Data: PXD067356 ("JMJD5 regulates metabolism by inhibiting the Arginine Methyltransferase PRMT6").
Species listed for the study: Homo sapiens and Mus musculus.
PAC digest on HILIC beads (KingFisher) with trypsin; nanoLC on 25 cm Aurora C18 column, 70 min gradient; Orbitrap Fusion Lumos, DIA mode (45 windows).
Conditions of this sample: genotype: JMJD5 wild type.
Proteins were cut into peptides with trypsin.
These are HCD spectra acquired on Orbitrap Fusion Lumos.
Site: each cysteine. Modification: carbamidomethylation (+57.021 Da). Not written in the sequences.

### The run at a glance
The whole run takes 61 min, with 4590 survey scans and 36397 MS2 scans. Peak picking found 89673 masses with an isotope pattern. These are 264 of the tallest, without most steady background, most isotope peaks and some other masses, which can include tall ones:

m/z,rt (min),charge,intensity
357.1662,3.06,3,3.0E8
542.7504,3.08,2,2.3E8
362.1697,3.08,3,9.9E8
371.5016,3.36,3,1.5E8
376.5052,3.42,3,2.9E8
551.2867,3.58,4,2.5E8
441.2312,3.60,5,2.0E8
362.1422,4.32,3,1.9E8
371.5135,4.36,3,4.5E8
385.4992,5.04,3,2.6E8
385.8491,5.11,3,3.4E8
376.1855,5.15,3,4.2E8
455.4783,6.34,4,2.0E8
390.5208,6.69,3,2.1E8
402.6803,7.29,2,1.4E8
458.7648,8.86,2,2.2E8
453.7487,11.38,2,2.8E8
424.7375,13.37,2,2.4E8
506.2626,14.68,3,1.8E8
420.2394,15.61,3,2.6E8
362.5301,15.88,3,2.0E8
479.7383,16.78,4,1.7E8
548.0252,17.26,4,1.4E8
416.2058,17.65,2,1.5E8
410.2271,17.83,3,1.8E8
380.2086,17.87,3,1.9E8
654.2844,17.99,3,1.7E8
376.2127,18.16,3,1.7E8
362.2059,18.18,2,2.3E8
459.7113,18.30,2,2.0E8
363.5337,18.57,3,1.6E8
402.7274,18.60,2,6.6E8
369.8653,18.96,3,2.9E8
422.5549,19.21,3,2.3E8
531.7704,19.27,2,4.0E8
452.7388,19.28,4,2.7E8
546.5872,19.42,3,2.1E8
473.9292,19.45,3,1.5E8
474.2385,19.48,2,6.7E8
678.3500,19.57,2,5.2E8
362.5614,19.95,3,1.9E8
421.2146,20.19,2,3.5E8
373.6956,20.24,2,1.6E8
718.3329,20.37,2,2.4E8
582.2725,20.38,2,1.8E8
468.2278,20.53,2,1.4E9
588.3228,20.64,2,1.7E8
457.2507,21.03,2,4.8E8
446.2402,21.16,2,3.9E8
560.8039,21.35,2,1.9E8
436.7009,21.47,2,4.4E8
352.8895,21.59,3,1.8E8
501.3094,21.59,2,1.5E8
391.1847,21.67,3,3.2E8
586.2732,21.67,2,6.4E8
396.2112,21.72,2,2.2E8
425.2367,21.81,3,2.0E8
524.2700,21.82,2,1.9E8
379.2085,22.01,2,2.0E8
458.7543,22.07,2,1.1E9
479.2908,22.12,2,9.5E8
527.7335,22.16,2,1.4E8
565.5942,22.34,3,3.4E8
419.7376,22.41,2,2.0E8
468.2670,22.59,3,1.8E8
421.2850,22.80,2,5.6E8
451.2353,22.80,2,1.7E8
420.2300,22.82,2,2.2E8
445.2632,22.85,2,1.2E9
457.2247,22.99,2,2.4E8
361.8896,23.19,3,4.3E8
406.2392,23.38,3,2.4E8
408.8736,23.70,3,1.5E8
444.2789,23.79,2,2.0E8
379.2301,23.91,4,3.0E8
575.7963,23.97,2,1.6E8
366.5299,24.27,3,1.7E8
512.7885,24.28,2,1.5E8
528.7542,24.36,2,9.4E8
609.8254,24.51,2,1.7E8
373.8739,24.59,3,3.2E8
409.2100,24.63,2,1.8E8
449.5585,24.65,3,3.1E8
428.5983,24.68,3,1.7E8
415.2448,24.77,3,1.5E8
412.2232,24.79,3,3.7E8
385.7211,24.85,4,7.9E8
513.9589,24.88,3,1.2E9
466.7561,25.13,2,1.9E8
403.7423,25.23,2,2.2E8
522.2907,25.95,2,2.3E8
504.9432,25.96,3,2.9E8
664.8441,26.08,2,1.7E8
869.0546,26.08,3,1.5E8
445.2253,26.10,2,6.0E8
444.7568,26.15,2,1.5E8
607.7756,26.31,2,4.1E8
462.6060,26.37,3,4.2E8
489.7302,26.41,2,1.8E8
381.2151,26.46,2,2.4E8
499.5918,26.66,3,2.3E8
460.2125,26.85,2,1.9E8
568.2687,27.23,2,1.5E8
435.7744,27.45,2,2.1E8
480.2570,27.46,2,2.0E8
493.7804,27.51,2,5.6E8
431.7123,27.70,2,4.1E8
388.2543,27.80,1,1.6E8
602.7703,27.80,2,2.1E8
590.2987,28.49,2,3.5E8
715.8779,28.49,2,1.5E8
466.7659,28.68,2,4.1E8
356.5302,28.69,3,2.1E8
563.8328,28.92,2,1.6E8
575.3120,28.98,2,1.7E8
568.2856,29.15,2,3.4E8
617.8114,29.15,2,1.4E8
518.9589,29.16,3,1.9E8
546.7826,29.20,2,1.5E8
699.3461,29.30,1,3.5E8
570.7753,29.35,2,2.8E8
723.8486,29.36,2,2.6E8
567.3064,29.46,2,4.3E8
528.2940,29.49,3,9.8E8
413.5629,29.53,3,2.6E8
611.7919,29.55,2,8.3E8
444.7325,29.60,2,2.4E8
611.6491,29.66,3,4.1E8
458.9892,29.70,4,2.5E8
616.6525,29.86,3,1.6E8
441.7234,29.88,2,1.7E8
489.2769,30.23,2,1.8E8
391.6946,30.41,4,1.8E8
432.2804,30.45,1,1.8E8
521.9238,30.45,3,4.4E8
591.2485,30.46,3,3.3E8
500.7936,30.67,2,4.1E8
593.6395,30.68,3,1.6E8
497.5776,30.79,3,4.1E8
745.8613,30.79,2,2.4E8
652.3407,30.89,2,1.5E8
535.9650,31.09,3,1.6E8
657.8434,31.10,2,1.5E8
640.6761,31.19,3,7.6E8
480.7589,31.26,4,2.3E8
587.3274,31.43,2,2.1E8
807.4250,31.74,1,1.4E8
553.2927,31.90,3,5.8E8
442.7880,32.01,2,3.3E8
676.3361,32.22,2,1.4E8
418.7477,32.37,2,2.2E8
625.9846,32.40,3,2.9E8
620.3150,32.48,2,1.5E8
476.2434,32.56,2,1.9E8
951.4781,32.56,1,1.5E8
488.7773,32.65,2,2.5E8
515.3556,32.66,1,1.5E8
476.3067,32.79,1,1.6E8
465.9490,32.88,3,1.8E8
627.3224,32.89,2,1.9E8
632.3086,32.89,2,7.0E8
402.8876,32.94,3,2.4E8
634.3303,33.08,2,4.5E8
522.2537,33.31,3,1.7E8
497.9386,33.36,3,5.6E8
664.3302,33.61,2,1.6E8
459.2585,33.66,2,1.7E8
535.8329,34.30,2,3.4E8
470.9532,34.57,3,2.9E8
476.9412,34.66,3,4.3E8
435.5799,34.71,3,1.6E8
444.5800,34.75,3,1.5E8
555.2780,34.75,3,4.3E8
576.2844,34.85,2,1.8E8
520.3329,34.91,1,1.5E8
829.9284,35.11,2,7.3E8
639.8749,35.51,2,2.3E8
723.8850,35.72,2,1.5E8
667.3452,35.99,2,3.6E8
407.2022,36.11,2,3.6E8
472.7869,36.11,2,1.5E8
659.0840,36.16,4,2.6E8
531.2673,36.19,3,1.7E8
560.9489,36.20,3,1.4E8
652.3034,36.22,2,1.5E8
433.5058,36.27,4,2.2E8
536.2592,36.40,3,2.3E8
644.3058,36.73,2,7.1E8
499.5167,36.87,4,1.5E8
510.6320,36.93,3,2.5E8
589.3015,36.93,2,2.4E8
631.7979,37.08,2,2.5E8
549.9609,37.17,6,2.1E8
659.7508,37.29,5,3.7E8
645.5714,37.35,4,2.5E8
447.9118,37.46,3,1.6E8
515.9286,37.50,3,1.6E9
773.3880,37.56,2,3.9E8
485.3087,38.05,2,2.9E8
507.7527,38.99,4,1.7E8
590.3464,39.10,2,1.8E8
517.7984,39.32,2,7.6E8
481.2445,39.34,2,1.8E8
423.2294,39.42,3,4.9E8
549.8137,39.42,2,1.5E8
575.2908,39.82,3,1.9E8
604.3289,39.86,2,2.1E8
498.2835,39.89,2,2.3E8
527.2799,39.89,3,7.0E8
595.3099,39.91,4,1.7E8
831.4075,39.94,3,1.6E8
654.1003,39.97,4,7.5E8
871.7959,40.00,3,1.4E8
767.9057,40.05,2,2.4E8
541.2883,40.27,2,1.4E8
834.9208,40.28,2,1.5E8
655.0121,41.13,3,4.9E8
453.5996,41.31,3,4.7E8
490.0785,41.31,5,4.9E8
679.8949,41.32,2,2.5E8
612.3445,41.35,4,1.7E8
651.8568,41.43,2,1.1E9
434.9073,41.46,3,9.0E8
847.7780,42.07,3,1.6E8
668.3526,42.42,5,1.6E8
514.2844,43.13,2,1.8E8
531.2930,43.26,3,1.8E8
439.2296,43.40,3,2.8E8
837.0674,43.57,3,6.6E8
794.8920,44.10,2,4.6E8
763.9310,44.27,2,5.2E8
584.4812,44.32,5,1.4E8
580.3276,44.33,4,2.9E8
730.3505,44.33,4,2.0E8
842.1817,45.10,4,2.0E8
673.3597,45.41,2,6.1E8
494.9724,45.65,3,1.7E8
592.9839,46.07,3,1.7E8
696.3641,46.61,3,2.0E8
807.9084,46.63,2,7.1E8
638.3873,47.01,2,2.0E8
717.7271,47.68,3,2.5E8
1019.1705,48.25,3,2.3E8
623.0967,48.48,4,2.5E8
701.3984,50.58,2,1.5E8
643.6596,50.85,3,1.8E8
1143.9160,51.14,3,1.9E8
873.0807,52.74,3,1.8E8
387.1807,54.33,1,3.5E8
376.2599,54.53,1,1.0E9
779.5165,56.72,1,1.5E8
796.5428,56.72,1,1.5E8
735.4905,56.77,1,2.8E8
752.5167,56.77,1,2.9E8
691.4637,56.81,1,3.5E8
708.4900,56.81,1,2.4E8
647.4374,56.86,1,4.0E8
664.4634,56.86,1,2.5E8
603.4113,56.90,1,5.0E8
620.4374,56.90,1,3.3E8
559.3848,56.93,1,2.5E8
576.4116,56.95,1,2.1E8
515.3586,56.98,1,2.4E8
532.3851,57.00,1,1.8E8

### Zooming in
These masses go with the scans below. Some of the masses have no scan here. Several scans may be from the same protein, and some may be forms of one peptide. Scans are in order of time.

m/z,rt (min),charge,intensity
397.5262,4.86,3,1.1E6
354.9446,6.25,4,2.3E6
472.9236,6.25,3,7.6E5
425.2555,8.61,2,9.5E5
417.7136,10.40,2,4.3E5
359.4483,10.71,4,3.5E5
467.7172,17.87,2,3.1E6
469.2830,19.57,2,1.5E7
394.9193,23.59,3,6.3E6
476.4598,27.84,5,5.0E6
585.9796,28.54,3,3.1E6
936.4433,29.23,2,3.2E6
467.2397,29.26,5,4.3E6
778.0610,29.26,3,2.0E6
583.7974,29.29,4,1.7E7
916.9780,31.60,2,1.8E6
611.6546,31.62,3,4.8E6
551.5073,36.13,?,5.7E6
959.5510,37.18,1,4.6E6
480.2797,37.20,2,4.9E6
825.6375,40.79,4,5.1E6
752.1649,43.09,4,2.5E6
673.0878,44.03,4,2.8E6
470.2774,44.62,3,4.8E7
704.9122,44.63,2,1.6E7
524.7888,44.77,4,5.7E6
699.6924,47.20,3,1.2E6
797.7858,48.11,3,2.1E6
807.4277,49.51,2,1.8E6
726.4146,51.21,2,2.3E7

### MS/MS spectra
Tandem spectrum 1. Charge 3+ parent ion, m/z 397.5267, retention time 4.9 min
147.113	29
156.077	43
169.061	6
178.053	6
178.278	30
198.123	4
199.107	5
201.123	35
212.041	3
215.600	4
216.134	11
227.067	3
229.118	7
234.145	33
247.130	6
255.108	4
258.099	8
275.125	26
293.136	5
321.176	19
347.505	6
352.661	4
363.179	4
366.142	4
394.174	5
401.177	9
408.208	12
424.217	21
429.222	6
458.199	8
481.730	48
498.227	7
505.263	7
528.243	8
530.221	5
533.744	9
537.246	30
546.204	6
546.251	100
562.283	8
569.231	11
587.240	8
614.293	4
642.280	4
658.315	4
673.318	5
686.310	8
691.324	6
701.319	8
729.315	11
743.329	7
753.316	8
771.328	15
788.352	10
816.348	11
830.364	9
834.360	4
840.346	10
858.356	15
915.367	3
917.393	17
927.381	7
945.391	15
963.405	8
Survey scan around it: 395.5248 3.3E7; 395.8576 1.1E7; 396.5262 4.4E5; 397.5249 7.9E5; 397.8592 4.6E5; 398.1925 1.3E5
Proposed sequence: VEDREGPSSSK
Match probability: 99%
Other contenders: none close
Peak identities: 147.11: y1; 234.15: y2; 321.18: y3; 408.21: y4; 505.26: y5; 562.28: y6; 691.32: y7; 424.22: y8^2; 481.73: y9^2; 546.25: y10^2; 229.12: b2; 686.31: b6; 216.13: y2-18; 673.32: y7-18; 537.25: y10-18^2; 201.12: a2; 658.32: a6; 401.18: internal-EDR; 458.20: internal-DREG; 530.22: internal-EDRE

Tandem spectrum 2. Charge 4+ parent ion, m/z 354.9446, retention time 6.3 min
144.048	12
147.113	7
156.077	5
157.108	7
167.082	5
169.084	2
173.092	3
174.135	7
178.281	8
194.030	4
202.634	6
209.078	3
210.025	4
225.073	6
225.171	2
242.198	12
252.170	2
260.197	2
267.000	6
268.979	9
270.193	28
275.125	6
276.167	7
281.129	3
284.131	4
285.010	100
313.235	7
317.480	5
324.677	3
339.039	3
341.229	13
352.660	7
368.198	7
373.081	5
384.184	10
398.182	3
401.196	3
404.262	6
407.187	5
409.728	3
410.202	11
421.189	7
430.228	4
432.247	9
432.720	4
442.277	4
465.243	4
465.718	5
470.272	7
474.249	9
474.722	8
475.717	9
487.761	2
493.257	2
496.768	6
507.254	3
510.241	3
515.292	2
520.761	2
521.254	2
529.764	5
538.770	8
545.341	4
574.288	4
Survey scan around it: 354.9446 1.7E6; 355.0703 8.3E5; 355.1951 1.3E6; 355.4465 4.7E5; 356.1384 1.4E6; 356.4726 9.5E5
Proposed sequence: RLAEEREETRK
Match probability: 99%
Other contenders: none close
Peak identities: 147.11: y1; 404.26: y3; 202.63: y3^2; 409.73: y6^2; 474.25: y7^2; 538.77: y8^2; 574.29: y9^2; 270.19: b2; 341.23: b3; 470.27: b4; 507.25: b8^2; 515.29: y4-18; 465.24: y7-18^2; 529.76: y8-18^2; 242.20: a2; 313.24: a3; 442.28: a4

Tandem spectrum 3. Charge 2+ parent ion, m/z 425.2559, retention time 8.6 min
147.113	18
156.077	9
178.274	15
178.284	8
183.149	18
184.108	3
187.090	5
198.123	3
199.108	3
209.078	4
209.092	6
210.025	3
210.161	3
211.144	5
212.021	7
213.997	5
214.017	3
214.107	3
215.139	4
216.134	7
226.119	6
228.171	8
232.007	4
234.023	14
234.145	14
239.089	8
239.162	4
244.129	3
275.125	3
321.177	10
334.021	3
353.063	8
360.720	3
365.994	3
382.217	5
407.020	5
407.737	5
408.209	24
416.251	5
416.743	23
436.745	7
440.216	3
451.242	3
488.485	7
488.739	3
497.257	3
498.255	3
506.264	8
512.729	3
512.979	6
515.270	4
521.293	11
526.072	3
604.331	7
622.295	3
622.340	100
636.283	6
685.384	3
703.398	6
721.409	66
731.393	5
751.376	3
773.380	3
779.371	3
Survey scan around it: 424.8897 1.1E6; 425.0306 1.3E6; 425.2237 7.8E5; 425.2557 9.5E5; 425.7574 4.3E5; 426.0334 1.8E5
Proposed sequence: KVTLSSSK
Match probability: 99%
Other contenders: none close
Peak identities: 147.11: y1; 234.15: y2; 321.18: y3; 408.21: y4; 521.29: y5; 622.34: y6; 721.41: y7; 228.17: b2; 703.40: b7; 216.13: y2-18; 604.33: y6-18; 210.16: b2-18; 211.14: b2-17; 685.38: b7-18; 416.25: prec-18^2; 416.74: prec-17^2; 215.14: internal-TL

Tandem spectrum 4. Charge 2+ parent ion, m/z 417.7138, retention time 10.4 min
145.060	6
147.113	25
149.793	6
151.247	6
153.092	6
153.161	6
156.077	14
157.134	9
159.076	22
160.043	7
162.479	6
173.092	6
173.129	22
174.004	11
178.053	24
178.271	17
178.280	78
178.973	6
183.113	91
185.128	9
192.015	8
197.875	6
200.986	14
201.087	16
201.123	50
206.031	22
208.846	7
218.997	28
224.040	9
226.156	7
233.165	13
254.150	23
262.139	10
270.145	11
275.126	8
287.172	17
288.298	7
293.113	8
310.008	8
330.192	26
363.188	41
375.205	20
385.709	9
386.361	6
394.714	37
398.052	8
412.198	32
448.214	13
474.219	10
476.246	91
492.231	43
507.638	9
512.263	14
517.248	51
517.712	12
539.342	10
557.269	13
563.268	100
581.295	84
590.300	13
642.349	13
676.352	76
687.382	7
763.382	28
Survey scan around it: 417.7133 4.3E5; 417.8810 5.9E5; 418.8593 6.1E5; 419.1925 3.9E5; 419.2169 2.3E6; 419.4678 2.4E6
Proposed sequence: ASLAETDK
Match probability: 99%
Other contenders: none close
Peak identities: 147.11: y1; 262.14: y2; 363.19: y3; 492.23: y4; 563.27: y5; 676.35: y6; 763.38: y7; 159.08: b2; 474.22: y4-18; 254.15: b3-18

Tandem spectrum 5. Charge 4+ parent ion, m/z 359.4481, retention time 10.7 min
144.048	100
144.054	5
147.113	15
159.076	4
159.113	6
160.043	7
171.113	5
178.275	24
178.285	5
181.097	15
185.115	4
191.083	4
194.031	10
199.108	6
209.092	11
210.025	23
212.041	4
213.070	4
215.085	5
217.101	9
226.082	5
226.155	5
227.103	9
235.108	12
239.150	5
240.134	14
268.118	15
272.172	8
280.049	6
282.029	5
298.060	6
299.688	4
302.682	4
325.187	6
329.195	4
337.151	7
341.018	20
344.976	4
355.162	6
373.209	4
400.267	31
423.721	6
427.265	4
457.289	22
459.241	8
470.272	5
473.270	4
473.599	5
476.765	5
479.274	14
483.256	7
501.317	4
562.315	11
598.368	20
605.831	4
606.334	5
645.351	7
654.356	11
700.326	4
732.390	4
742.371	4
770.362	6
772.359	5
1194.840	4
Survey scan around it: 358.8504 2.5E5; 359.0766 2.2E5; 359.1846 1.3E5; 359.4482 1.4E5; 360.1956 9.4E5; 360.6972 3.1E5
Proposed sequence: EPQKPEQPTPRK
Match probability: 99%
Other contenders: none close
Peak identities: 147.11: y1; 400.27: y3; 501.32: y4; 598.37: y5; 299.69: y5^2; 476.77: y8^2; 227.10: b2; 355.16: b3; 483.26: b4; 209.09: b2-18; 337.15: b3-18; 199.11: a2

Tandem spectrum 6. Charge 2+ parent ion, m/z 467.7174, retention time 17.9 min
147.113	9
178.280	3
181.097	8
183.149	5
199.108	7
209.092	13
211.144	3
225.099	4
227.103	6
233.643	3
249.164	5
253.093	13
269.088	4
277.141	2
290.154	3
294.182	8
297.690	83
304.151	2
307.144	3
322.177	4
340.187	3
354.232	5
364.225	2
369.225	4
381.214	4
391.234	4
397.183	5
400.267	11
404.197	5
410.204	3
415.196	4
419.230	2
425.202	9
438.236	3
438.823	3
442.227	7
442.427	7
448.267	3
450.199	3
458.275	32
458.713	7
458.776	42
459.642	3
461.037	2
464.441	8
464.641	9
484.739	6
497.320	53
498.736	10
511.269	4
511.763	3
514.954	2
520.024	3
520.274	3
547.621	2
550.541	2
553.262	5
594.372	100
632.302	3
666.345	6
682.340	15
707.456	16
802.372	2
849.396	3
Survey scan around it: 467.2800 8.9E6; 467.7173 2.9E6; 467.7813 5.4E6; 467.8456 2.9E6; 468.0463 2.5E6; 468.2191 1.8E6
Proposed sequence: DHSVDSFK
Match probability: 90%
Other contenders: none close
Peak identities: 147.11: y1; 294.18: y2; 381.21: y3; 682.34: y6; 410.20: y7^2; 253.09: b2; 802.37: y7-17; 225.10: a2; 458.71: prec-18^2
Likely also present: EPLPPPRK (2+, m/z 467.28): 227.10: b2; 340.19: b3; 400.27: y3; 497.32: y4; 594.37: y5; 707.46: y6

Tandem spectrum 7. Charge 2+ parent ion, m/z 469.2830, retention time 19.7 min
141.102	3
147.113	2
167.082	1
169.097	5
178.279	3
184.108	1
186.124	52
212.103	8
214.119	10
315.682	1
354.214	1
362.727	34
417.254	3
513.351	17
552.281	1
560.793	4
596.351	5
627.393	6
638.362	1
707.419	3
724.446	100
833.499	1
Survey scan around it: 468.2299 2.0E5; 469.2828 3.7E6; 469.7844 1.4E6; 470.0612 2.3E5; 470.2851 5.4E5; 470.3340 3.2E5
Proposed sequence: NVPNPRIK
Match probability: 99%
Other contenders: none close
Peak identities: 147.11: y1; 513.35: y4; 627.39: y5; 724.45: y6; 362.73: y6^2; 214.12: b2; 707.42: y6-17; 354.21: y6-17^2; 186.12: a2; 184.11: internal-PN-28; 212.10: internal-PN

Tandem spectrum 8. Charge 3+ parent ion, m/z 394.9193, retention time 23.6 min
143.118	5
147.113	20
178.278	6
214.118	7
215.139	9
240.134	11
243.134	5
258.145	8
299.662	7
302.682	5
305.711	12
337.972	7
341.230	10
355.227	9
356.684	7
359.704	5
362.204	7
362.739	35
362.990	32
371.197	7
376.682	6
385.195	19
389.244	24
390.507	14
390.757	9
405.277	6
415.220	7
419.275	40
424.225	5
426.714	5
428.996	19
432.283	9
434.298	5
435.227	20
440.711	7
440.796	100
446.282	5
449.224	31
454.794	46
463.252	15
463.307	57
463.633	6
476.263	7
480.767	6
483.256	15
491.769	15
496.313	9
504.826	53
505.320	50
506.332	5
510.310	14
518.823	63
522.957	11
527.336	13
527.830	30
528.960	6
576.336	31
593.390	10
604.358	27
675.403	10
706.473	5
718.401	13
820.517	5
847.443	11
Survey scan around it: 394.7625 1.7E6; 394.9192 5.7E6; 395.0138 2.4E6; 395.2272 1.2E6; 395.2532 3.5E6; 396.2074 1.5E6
Proposed sequence: RLALRINAQK
Match probability: 99%
Other contenders: none close
Peak identities: 147.11: y1; 341.23: b3; 305.71: b5^2; 419.28: b7^2; 454.79: b8^2; 518.82: b9^2; 258.15: y2-17; 593.39: b5-17; 706.47: b6-17; 820.52: b7-17; 446.28: b8-17^2; 510.31: b9-17^2; 389.24: prec-17^3

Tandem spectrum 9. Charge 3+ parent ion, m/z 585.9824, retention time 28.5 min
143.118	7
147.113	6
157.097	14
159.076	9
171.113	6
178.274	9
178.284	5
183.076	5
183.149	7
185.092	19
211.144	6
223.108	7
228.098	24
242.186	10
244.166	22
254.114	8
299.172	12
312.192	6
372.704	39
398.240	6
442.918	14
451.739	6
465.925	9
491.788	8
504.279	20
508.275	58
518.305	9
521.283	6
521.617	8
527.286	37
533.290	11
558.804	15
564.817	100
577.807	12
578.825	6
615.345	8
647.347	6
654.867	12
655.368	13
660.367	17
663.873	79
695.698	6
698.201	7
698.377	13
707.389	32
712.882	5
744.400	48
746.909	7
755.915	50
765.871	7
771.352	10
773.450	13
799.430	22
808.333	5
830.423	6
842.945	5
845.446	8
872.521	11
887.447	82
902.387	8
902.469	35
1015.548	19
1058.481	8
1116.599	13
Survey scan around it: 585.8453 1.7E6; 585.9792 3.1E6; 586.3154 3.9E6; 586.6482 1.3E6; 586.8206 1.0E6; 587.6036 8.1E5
Proposed sequence: ASSPSPLTIGTPESQRK
Match probability: 99%
Other contenders: none close
Peak identities: 147.11: y1; 518.31: y4; 647.35: y5; 744.40: y6; 372.70: y6^2; 845.45: y7; 902.47: y8; 451.74: y8^2; 1015.55: y9; 508.28: y9^2; 1116.60: y10; 558.80: y10^2; 615.35: y11^2; 663.87: y12^2; 707.39: y13^2; 755.92: y14^2; 504.28: y14^3; 799.43: y15^2; 533.29: y15^3; 842.95: y16^2; 159.08: b2; 654.87: y12-18^2; 698.38: y13-18^2; 746.91: y14-18^2; 228.10: b3-18; 143.12: internal-IG-28; 157.10: internal-SP-28; 171.11: internal-IG; 183.15: internal-PL-28; 185.09: internal-SP; 211.14: internal-PL; 312.19: internal-PLT; 655.37: y12-18^2 isotope

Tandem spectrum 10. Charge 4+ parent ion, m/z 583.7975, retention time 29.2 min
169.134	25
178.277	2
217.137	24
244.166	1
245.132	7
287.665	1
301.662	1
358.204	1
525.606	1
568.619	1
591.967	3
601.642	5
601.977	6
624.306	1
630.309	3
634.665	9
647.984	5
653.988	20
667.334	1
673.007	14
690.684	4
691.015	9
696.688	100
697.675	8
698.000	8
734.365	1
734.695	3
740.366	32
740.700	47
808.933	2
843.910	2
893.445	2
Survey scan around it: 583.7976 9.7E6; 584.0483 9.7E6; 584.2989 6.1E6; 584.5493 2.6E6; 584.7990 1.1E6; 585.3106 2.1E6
Proposed sequence: LMADVVEEETRRSQQAARDK
Match probability: 90%
Other contenders: none close
Peak identities: 525.61: y13^3; 568.62: y14^3; 601.64: y15^3; 634.67: y16^3; 673.01: y17^3; 696.69: y18^3; 740.37: y19^3; 245.13: b2; 691.02: b18^3; 843.91: y14-17^2; 893.45: y15-17^2; 217.14: a2; 601.98: y15^3 isotope; 740.70: y19^3 isotope

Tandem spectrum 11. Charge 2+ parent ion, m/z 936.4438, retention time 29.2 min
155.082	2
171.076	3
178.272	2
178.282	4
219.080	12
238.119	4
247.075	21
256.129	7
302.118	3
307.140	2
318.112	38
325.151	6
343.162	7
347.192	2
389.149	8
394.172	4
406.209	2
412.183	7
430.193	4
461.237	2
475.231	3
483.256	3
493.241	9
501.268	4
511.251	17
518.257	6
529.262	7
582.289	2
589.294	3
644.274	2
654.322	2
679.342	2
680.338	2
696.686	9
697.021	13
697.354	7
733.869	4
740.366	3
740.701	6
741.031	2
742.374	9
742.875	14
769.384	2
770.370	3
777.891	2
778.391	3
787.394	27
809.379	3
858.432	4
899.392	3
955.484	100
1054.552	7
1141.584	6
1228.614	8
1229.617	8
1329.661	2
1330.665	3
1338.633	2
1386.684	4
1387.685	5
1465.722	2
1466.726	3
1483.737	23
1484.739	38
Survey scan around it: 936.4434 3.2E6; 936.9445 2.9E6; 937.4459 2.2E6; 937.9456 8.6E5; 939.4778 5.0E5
Proposed sequence: DMAAPGTSSVPAPTAGNAEK
Match probability: 99%
Other contenders: none close
Peak identities: 347.19: y3; 461.24: y4; 518.26: y5; 589.29: y6; 787.39: y8; 858.43: y9; 955.48: y10; 1054.55: y11; 1141.58: y12; 1228.61: y13; 1329.66: y14; 1386.68: y15; 1483.74: y16; 742.37: y16^2; 777.89: y17^2; 247.08: b2; 318.11: b3; 389.15: b4; 644.27: b7; 769.38: y8-18; 770.37: y8-17; 1465.72: y16-18; 899.39: b10-18; 219.08: a2; 155.08: internal-PG; 238.12: internal-PGT-18; 256.13: internal-PGT; 343.16: internal-PGTS; 430.19: internal-PGTSS; 529.26: internal-PGTSSV; 742.88: y16^2 isotope; 778.39: y17^2 isotope; 1229.62: y13 isotope; 1330.67: y14 isotope; 1387.69: y15 isotope; 1466.73: y16-18 isotope; 1484.74: y16 isotope

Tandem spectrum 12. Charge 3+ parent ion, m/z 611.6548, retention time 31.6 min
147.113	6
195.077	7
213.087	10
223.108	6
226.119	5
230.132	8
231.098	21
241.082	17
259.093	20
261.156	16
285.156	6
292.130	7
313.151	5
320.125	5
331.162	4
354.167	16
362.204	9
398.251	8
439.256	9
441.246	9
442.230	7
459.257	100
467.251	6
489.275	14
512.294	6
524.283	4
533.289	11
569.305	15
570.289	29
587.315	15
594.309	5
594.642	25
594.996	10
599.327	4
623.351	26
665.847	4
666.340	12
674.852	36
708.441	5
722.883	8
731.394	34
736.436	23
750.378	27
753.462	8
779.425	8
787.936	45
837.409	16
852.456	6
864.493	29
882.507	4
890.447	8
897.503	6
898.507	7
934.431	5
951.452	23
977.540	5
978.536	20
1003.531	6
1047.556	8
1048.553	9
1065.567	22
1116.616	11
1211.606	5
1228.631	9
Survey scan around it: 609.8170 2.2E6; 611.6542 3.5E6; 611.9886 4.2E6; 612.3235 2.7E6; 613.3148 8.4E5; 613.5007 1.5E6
Proposed sequence: EELIRLQNSYQPTNK
Match probability: 99%
Other contenders: none close
Peak identities: 147.11: y1; 261.16: y2; 362.20: y3; 459.26: y4; 230.13: y4^2; 587.32: y5; 750.38: y6; 837.41: y7; 951.45: y8; 674.85: y11^2; 731.39: y12^2; 787.94: y13^2; 852.46: y14^2; 259.09: b2; 882.51: b7; 441.25: y4-18; 442.23: y4-17; 569.31: y5-18; 570.29: y5-17; 285.16: y5-18^2; 934.43: y8-17; 665.85: y11-18^2; 666.34: y11-17^2; 722.88: y12-17^2; 779.43: y13-17^2; 241.08: b2-18; 354.17: b3-18; 467.25: b4-18; 623.35: b5-18; 736.44: b6-18; 864.49: b7-18; 978.54: b8-18; 1065.57: b9-18; 533.29: b9-18^2; 1228.63: b10-18; 231.10: a2; 226.12: internal-QP; 292.13: internal-YQ; 313.15: internal-PTN; 398.25: internal-RLQ; 512.29: internal-RLQN

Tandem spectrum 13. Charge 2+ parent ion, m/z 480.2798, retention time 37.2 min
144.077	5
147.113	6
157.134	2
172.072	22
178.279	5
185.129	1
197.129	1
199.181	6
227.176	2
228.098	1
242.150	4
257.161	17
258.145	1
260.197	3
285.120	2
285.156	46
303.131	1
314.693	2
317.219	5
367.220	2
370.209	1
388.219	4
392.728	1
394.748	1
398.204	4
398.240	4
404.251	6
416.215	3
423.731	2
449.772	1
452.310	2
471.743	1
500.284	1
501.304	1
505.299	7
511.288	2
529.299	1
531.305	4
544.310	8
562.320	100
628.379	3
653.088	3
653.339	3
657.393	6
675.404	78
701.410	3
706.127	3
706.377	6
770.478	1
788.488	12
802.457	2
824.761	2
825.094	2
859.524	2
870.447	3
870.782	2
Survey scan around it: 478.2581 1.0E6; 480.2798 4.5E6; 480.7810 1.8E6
Proposed sequence: [+43.0058]-GALLGTSGLK
Match probability: 90%
Other contenders: none close
Peak identities: 147.11: y1; 260.20: y2; 317.22: y3; 404.25: y4; 505.30: y5; 562.32: y6; 675.40: y7; 788.49: y8; 394.75: y8^2; 859.52: y9; 172.07: b2; 285.16: b3; 398.24: b4; 544.31: y6-18; 657.39: y7-18; 770.48: y8-18; 144.08: a2; 257.16: a3; 157.13: internal-AL-28; 185.13: internal-AL; 199.18: internal-LL-28; 227.18: internal-LL; 258.15: internal-SGL; 303.13: internal-GTSG

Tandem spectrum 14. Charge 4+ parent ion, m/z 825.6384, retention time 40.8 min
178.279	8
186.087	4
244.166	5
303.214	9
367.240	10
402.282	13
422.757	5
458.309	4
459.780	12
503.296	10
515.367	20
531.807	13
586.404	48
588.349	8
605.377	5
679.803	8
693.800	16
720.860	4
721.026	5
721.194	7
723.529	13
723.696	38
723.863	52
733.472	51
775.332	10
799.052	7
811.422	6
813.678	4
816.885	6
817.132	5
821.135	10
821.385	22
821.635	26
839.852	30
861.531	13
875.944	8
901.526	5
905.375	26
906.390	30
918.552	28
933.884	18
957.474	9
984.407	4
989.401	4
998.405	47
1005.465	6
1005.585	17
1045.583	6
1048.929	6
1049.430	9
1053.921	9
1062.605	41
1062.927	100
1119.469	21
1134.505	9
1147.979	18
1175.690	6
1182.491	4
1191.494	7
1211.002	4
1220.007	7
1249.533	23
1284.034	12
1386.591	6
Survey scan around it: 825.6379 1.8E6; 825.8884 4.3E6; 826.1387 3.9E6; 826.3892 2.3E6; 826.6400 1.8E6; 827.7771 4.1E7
Proposed sequence: [+42.0106]-STFRQEDVEDHYEMGEELGSGQFAIVRK
Match probability: 99%
Other contenders: none close
Peak identities: 303.21: y2; 402.28: y3; 515.37: y4; 586.40: y5; 733.47: y6; 367.24: y6^2; 861.53: y7; 918.55: y8; 459.78: y8^2; 1005.59: y9; 503.30: y9^2; 1062.61: y10; 531.81: y10^2; 1175.69: y11; 588.35: y11^2; 811.42: y15^2; 875.94: y16^2; 957.47: y17^2; 906.39: b7; 1005.47: b8; 1134.51: b9; 1249.53: b10; 1386.59: b11; 693.80: b11^2; 775.33: b12^2; 839.85: b13^2; 905.38: b14^2; 933.88: b15^2; 998.41: b16^2; 1062.93: b17^2; 1119.47: b18^2; 1147.98: b19^2; 1191.49: b20^2; 1220.01: b21^2; 813.68: b21^3; 1284.03: b22^2; 422.76: y7-17^2; 901.53: y8-17; 1045.58: y10-17; 989.40: b16-18^2; 1053.92: b17-18^2; 1182.49: b20-18^2; 1211.00: b21-18^2; 821.14: prec-18^4; 821.39: prec-17^4; 186.09: internal-GQ; 821.64: prec-17^4 isotope

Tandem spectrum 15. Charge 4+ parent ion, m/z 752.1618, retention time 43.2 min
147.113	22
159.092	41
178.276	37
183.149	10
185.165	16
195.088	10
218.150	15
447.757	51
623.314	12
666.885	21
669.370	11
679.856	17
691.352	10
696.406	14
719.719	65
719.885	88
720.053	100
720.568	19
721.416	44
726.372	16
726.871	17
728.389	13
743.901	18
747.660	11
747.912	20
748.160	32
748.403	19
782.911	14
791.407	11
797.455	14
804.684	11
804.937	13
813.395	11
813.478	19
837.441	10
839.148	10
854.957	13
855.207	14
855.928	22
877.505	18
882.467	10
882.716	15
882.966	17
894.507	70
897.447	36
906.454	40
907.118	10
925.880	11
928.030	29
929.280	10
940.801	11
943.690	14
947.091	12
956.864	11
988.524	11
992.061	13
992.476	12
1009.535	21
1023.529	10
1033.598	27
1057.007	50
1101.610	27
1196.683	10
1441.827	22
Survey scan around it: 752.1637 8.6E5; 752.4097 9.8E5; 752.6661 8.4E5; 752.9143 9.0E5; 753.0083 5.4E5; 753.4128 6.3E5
Proposed sequence: HGYEKPTPIQTQAIPAIMSGRDLIGIAK
Match probability: 90%
Other contenders: none close
Peak identities: 147.11: y1; 218.15: y2; 1441.83: y14; 721.42: y14^2; 813.48: y16^2; 877.51: y17^2; 928.03: y18^2; 992.06: y19^2; 956.86: y27^3; 195.09: b2; 813.40: b7; 1023.53: b9; 726.37: b13^2; 782.91: b14^2; 747.66: prec-18^4; 747.91: prec-17^4; 726.87: b13^2 isotope; 748.16: prec-17^4 isotope

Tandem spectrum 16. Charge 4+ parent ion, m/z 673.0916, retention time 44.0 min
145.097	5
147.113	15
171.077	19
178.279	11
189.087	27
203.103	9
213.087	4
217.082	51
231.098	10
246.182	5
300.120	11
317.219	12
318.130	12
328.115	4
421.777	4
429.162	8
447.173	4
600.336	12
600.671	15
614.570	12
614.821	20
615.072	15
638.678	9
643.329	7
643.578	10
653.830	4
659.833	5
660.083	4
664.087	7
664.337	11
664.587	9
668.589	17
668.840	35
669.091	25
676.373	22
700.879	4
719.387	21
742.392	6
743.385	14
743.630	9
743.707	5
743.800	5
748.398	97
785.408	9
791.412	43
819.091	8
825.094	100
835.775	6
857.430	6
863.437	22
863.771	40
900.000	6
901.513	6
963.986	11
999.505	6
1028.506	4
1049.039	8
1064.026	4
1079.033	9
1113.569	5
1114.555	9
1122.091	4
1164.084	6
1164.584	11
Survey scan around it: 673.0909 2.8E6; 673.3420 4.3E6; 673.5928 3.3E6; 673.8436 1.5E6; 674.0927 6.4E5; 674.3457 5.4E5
Proposed sequence: TDTESELDLISRLSREHGAFDAVK
Match probability: 99%
Other contenders: none close
Peak identities: 147.11: y1; 246.18: y2; 317.22: y3; 900.00: y16^2; 600.34: y16^3; 638.68: y17^3; 676.37: y18^3; 719.39: y19^3; 1122.09: y20^2; 748.40: y20^3; 791.41: y21^3; 825.09: y22^3; 863.44: y23^3; 217.08: b2; 318.13: b3; 447.17: b4; 300.12: b3-18; 429.16: b4-18; 189.09: a2; 668.59: prec-18^4; 668.84: prec-17^4; 203.10: internal-TE-28; 213.09: internal-TE-18; 231.10: internal-TE; 600.67: y16^3 isotope; 669.09: prec-17^4 isotope; 863.77: y23^3 isotope

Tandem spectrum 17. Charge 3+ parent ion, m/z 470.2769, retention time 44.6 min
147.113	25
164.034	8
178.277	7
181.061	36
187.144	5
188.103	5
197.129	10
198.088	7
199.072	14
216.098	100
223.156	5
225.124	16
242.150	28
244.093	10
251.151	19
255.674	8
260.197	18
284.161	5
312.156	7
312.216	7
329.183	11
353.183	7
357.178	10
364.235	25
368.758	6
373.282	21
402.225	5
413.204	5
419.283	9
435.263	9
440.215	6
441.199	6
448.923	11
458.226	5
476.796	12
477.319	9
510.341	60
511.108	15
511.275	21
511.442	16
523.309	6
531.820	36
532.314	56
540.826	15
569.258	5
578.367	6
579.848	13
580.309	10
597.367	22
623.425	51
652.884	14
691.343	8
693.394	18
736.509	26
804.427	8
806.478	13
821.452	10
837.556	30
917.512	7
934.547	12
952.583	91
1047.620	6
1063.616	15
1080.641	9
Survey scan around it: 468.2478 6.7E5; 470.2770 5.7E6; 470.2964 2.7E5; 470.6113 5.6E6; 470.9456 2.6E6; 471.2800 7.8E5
Proposed sequence: SQLQDTLIHLIK
Match probability: 99%
Other contenders: none close
Peak identities: 147.11: y1; 260.20: y2; 373.28: y3; 187.14: y3^2; 510.34: y4; 255.67: y4^2; 623.43: y5; 312.22: y5^2; 736.51: y6; 368.76: y6^2; 837.56: y7; 419.28: y7^2; 952.58: y8; 476.80: y8^2; 1080.64: y9; 540.83: y9^2; 597.37: y10^2; 216.10: b2; 329.18: b3; 1063.62: y9-17; 531.82: y9-18^2; 532.31: y9-17^2; 652.88: y11-17^2; 198.09: b2-18; 199.07: b2-17; 312.16: b3-17; 440.22: b4-17; 188.10: a2; 223.16: internal-IH-28; 242.15: internal-QL; 244.09: internal-QD; 251.15: internal-IH; 357.18: internal-LQD; 364.24: internal-LIH; 458.23: internal-LQDT; 477.32: internal-LIHL

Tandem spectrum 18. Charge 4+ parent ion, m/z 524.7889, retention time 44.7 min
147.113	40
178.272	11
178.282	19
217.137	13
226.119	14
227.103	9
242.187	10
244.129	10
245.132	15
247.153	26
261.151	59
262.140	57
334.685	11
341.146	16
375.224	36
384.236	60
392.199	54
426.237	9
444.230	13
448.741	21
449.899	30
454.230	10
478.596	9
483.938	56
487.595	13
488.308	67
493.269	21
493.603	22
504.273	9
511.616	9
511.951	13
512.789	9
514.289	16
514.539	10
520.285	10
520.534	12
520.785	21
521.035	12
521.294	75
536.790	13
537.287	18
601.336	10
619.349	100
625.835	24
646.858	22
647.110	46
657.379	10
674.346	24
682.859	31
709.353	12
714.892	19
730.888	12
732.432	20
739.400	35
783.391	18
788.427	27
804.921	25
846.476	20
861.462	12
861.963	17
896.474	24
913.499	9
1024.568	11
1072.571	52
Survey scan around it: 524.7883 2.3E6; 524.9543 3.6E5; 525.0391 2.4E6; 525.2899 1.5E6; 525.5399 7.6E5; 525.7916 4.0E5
Proposed sequence: [+43.0058]-RIAHFDLKPENIMLLDK
Match probability: 75%
Other contenders: none close
Peak identities: 147.11: y1; 262.14: y2; 375.22: y3; 488.31: y4; 619.35: y5; 732.43: y6; 846.48: y7; 1072.57: y9; 536.79: y9^2; 657.38: y11^2; 714.89: y12^2; 788.43: y13^2; 384.24: b3; 521.29: b4; 261.15: b4^2; 334.69: b5^2; 783.39: b6; 392.20: b6^2; 896.47: b7; 448.74: b7^2; 1024.57: b8; 512.79: b8^2; 625.84: b10^2; 682.86: b11^2; 739.40: b12^2; 493.27: b12^3; 804.92: b13^2; 861.46: b14^2; 244.13: y2-18; 601.34: y5-18; 504.27: b4-17; 674.35: b11-17^2; 730.89: b12-17^2; 520.29: prec-18^4; 520.53: prec-17^4; 217.14: internal-IM-28; 227.10: internal-PE; 242.19: internal-LK; 245.13: internal-IM; 341.15: internal-PEN; 454.23: internal-PENI; 493.60: b12^3 isotope; 520.79: prec-17^4 isotope; 521.04: prec-17^4 2nd isotope; 861.96: b14^2 isotope

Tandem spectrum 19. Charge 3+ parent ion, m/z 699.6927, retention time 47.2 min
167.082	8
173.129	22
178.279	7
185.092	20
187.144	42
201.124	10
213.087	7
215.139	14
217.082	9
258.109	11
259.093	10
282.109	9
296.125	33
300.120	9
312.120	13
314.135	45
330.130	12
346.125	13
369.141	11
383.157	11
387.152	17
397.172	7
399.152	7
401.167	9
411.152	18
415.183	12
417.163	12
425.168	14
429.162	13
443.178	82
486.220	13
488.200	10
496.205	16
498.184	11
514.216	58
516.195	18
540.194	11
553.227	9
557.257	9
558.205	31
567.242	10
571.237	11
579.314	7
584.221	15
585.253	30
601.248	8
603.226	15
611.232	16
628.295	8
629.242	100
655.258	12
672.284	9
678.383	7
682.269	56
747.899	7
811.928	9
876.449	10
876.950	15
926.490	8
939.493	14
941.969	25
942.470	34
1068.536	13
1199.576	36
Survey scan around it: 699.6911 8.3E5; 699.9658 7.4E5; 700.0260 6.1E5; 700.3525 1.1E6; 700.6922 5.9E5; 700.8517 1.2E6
Proposed sequence: TIMEQFNPSLRNFIAMGK
Match probability: 60%
Other contenders: none close
Peak identities: 747.90: y13^2; 811.93: y14^2; 876.45: y15^2; 941.97: y16^2; 215.14: b2; 187.14: a2; 876.95: y15^2 isotope; 942.47: y16^2 isotope

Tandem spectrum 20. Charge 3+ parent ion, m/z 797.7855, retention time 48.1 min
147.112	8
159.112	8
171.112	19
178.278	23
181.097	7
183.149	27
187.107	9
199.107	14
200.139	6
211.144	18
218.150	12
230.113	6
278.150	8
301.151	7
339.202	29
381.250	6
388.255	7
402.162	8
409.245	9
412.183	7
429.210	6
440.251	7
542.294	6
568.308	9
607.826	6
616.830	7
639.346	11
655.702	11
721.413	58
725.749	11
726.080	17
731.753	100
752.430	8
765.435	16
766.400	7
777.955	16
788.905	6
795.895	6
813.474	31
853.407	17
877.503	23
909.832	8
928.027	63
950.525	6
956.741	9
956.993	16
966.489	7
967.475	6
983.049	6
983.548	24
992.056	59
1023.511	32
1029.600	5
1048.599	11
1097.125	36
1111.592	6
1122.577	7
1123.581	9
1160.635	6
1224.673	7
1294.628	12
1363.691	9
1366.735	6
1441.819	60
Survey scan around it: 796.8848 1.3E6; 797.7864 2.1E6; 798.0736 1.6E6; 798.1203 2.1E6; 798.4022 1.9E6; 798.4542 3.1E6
Compared with scan 15, this peptide measures about 614.28 Da lighter. Shared peaks include that scan's y1, y2, y14, y14^2, y16^2, y17^2, y18^2 and y19^2. Moved by the same mass: scan 15's b7 to 199.11 (b2 here), b9 to 409.25 (b4 here).
Proposed sequence: PTPIQTQAIPAIMSGRDLIGIAK
Match probability: 99%
Other contenders: none close
Peak identities: 147.11: y1; 218.15: y2; 388.26: y4; 1029.60: y10; 1160.64: y11; 1441.82: y14; 721.41: y14^2; 777.96: y15^2; 813.47: y16^2; 877.50: y17^2; 928.03: y18^2; 992.06: y19^2; 1048.60: y20^2; 1097.13: y21^2; 731.75: y21^3; 765.44: y22^3; 199.11: b2; 409.25: b4; 950.53: b9; 200.14: y2-18; 983.05: y19-18^2; 983.55: y19-17^2; 181.10: b2-18; 278.15: b3-18; 171.11: a2; 381.25: a4; 183.15: internal-PI-28; 211.14: internal-PI; 230.11: internal-QT; 301.15: internal-TQA; 339.20: internal-PIQ; 429.21: internal-QTQA; 440.25: internal-TPIQ; 568.31: internal-PIQTQ; 639.35: internal-PIQTQA

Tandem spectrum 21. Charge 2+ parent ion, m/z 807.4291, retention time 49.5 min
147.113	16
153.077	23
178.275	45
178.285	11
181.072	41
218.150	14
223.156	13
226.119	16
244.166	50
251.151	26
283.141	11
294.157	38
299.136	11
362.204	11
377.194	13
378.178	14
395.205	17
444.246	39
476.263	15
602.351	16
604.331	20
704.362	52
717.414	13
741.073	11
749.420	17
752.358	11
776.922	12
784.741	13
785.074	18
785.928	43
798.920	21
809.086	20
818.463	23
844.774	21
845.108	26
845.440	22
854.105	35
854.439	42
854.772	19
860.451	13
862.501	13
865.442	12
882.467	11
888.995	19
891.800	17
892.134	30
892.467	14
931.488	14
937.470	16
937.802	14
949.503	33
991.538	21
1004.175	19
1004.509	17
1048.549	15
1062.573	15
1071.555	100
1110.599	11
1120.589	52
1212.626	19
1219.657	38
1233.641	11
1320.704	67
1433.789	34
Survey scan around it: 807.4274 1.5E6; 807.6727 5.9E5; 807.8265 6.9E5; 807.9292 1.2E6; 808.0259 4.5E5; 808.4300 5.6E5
Proposed sequence: [+43.0058]-HLTVEELFGTSLPK
Match probability: 85%
Other contenders: none close
Peak identities: 147.11: y1; 244.17: y2; 602.35: y6; 749.42: y7; 862.50: y8; 991.54: y9; 1120.59: y10; 1219.66: y11; 1320.70: y12; 1433.79: y13; 181.07: b1; 294.16: b2; 395.21: b3; 752.36: b6; 865.44: b7; 377.19: b3-18; 476.26: b4-18; 153.08: a1; 798.92: prec-17^2

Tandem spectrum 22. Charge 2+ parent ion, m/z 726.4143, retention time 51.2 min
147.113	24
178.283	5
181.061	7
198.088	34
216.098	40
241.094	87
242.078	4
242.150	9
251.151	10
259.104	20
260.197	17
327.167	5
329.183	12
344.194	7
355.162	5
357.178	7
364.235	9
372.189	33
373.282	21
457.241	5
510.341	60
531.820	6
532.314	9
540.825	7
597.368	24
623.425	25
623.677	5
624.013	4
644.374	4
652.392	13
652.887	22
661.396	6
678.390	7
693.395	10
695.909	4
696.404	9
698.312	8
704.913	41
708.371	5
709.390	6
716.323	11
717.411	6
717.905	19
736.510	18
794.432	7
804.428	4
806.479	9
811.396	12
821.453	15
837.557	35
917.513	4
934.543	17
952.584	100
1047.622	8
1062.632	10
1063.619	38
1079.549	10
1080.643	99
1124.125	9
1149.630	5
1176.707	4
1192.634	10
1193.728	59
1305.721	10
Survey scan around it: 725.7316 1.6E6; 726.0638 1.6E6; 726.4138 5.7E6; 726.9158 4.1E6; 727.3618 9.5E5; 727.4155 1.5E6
Relative to scan 17, this peptide measures about 43.01 Da heavier. The peaks in common include scan 17's y4, y5, y6, y7, y8, y9, y9^2 and y10^2. Shifted by that mass: that scan's b2 to 259.10, b3 to 372.19.
Proposed sequence: [+43.0058]-SQLQDTLIHLIK
Match probability: 85%
Other contenders: none close
Peak identities: 147.11: y1; 260.20: y2; 373.28: y3; 510.34: y4; 623.43: y5; 736.51: y6; 837.56: y7; 952.58: y8; 1080.64: y9; 540.83: y9^2; 1193.73: y10; 597.37: y10^2; 661.40: y11^2; 259.10: b2; 372.19: b3; 716.32: b6; 1079.55: b9; 1192.63: b10; 1305.72: b11; 1062.63: y9-18; 1063.62: y9-17; 531.82: y9-18^2; 532.31: y9-17^2; 1176.71: y10-17; 652.39: y11-18^2; 652.89: y11-17^2; 241.09: b2-18; 242.08: b2-17; 355.16: b3-17; 698.31: b6-18; 811.40: b7-18; 344.19: a3; 717.41: prec-18^2; 717.91: prec-17^2; 242.15: internal-QL; 251.15: internal-IH; 357.18: internal-LQD; 364.24: internal-LIH

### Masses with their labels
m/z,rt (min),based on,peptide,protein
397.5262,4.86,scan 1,VEDREGPSSSK,HDAC6
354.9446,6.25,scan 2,RLAEEREETRK,DGCR8
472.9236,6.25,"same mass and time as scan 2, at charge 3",RLAEEREETRK,DGCR8
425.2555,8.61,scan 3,KVTLSSSK,WASHC2A
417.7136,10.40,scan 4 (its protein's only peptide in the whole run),ASLAETDK,ATP6V1A (rests on one peptide)
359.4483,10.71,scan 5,EPQKPEQPTPRK,WASHC2A (or a close relative)
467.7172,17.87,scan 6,DHSVDSFK,WASHC2A
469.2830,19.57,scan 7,NVPNPRIK,DAPK3
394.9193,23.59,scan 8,RLALRINAQK,DDX46
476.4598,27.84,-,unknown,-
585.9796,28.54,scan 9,ASSPSPLTIGTPESQRK,DCP1A
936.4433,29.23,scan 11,DMAAPGTSSVPAPTAGNAEK,DDX46
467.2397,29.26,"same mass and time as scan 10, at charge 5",LMADVVEEETRRSQQAARDK,DCP1A
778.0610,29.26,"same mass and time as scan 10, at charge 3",LMADVVEEETRRSQQAARDK,DCP1A
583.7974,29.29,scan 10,LMADVVEEETRRSQQAARDK,DCP1A
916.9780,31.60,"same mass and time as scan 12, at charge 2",EELIRLQNSYQPTNK,DDX46
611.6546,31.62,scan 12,EELIRLQNSYQPTNK,DDX46
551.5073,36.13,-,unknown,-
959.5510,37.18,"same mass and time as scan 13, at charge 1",[+43.0058]-GALLGTSGLK,DAPK3
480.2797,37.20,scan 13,[+43.0058]-GALLGTSGLK,DAPK3
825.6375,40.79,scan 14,[+42.0106]-STFRQEDVEDHYEMGEELGSGQFAIVRK,DAPK3
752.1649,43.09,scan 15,HGYEKPTPIQTQAIPAIMSGRDLIGIAK,DDX46
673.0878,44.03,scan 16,TDTESELDLISRLSREHGAFDAVK,MTHFD1
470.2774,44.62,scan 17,SQLQDTLIHLIK,DCP1A
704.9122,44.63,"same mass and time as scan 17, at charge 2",SQLQDTLIHLIK,DCP1A
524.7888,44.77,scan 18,[+43.0058]-RIAHFDLKPENIMLLDK (uncertain),"DAPK3, if the peptide is right"
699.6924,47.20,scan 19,TIMEQFNPSLRNFIAMGK (uncertain),"BAIAP2, if the peptide is right"
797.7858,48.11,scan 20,PTPIQTQAIPAIMSGRDLIGIAK,DDX46
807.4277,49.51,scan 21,[+43.0058]-HLTVEELFGTSLPK,DCP1A
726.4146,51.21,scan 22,[+43.0058]-SQLQDTLIHLIK,DCP1A

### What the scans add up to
- Scans 3, 5 and 6: 3 peptides of WASH complex subunit 2A (WASHC2A, Q641Q2). These scans cover residues 429-440, 516-523 and 907-914 of its 1341 residues. 1 of the peptides could also come from a close relative.
- Scans 7, 13 and 14: 3 peptides of Death-associated protein kinase 3 (DAPK3, O43293). These scans cover residues 2-29, 151-158 and 401-410 of its 454 residues. Scan 18 may belong here too.
- Scans 8, 11, 12, 15 and 20: 5 peptides of Probable ATP-dependent RNA helicase DDX46 (DDX46, Q7L014). These scans cover residues 390-417, 829-848, 854-863 and 1011-1025 of its 1031 residues.
- Scans 9, 10, 17, 21 and 22: 4 peptides of mRNA-decapping enzyme 1A (DCP1A, Q9NPI6). These scans cover residues 121-140, 216-229, 521-537 and 545-556 of its 582 residues.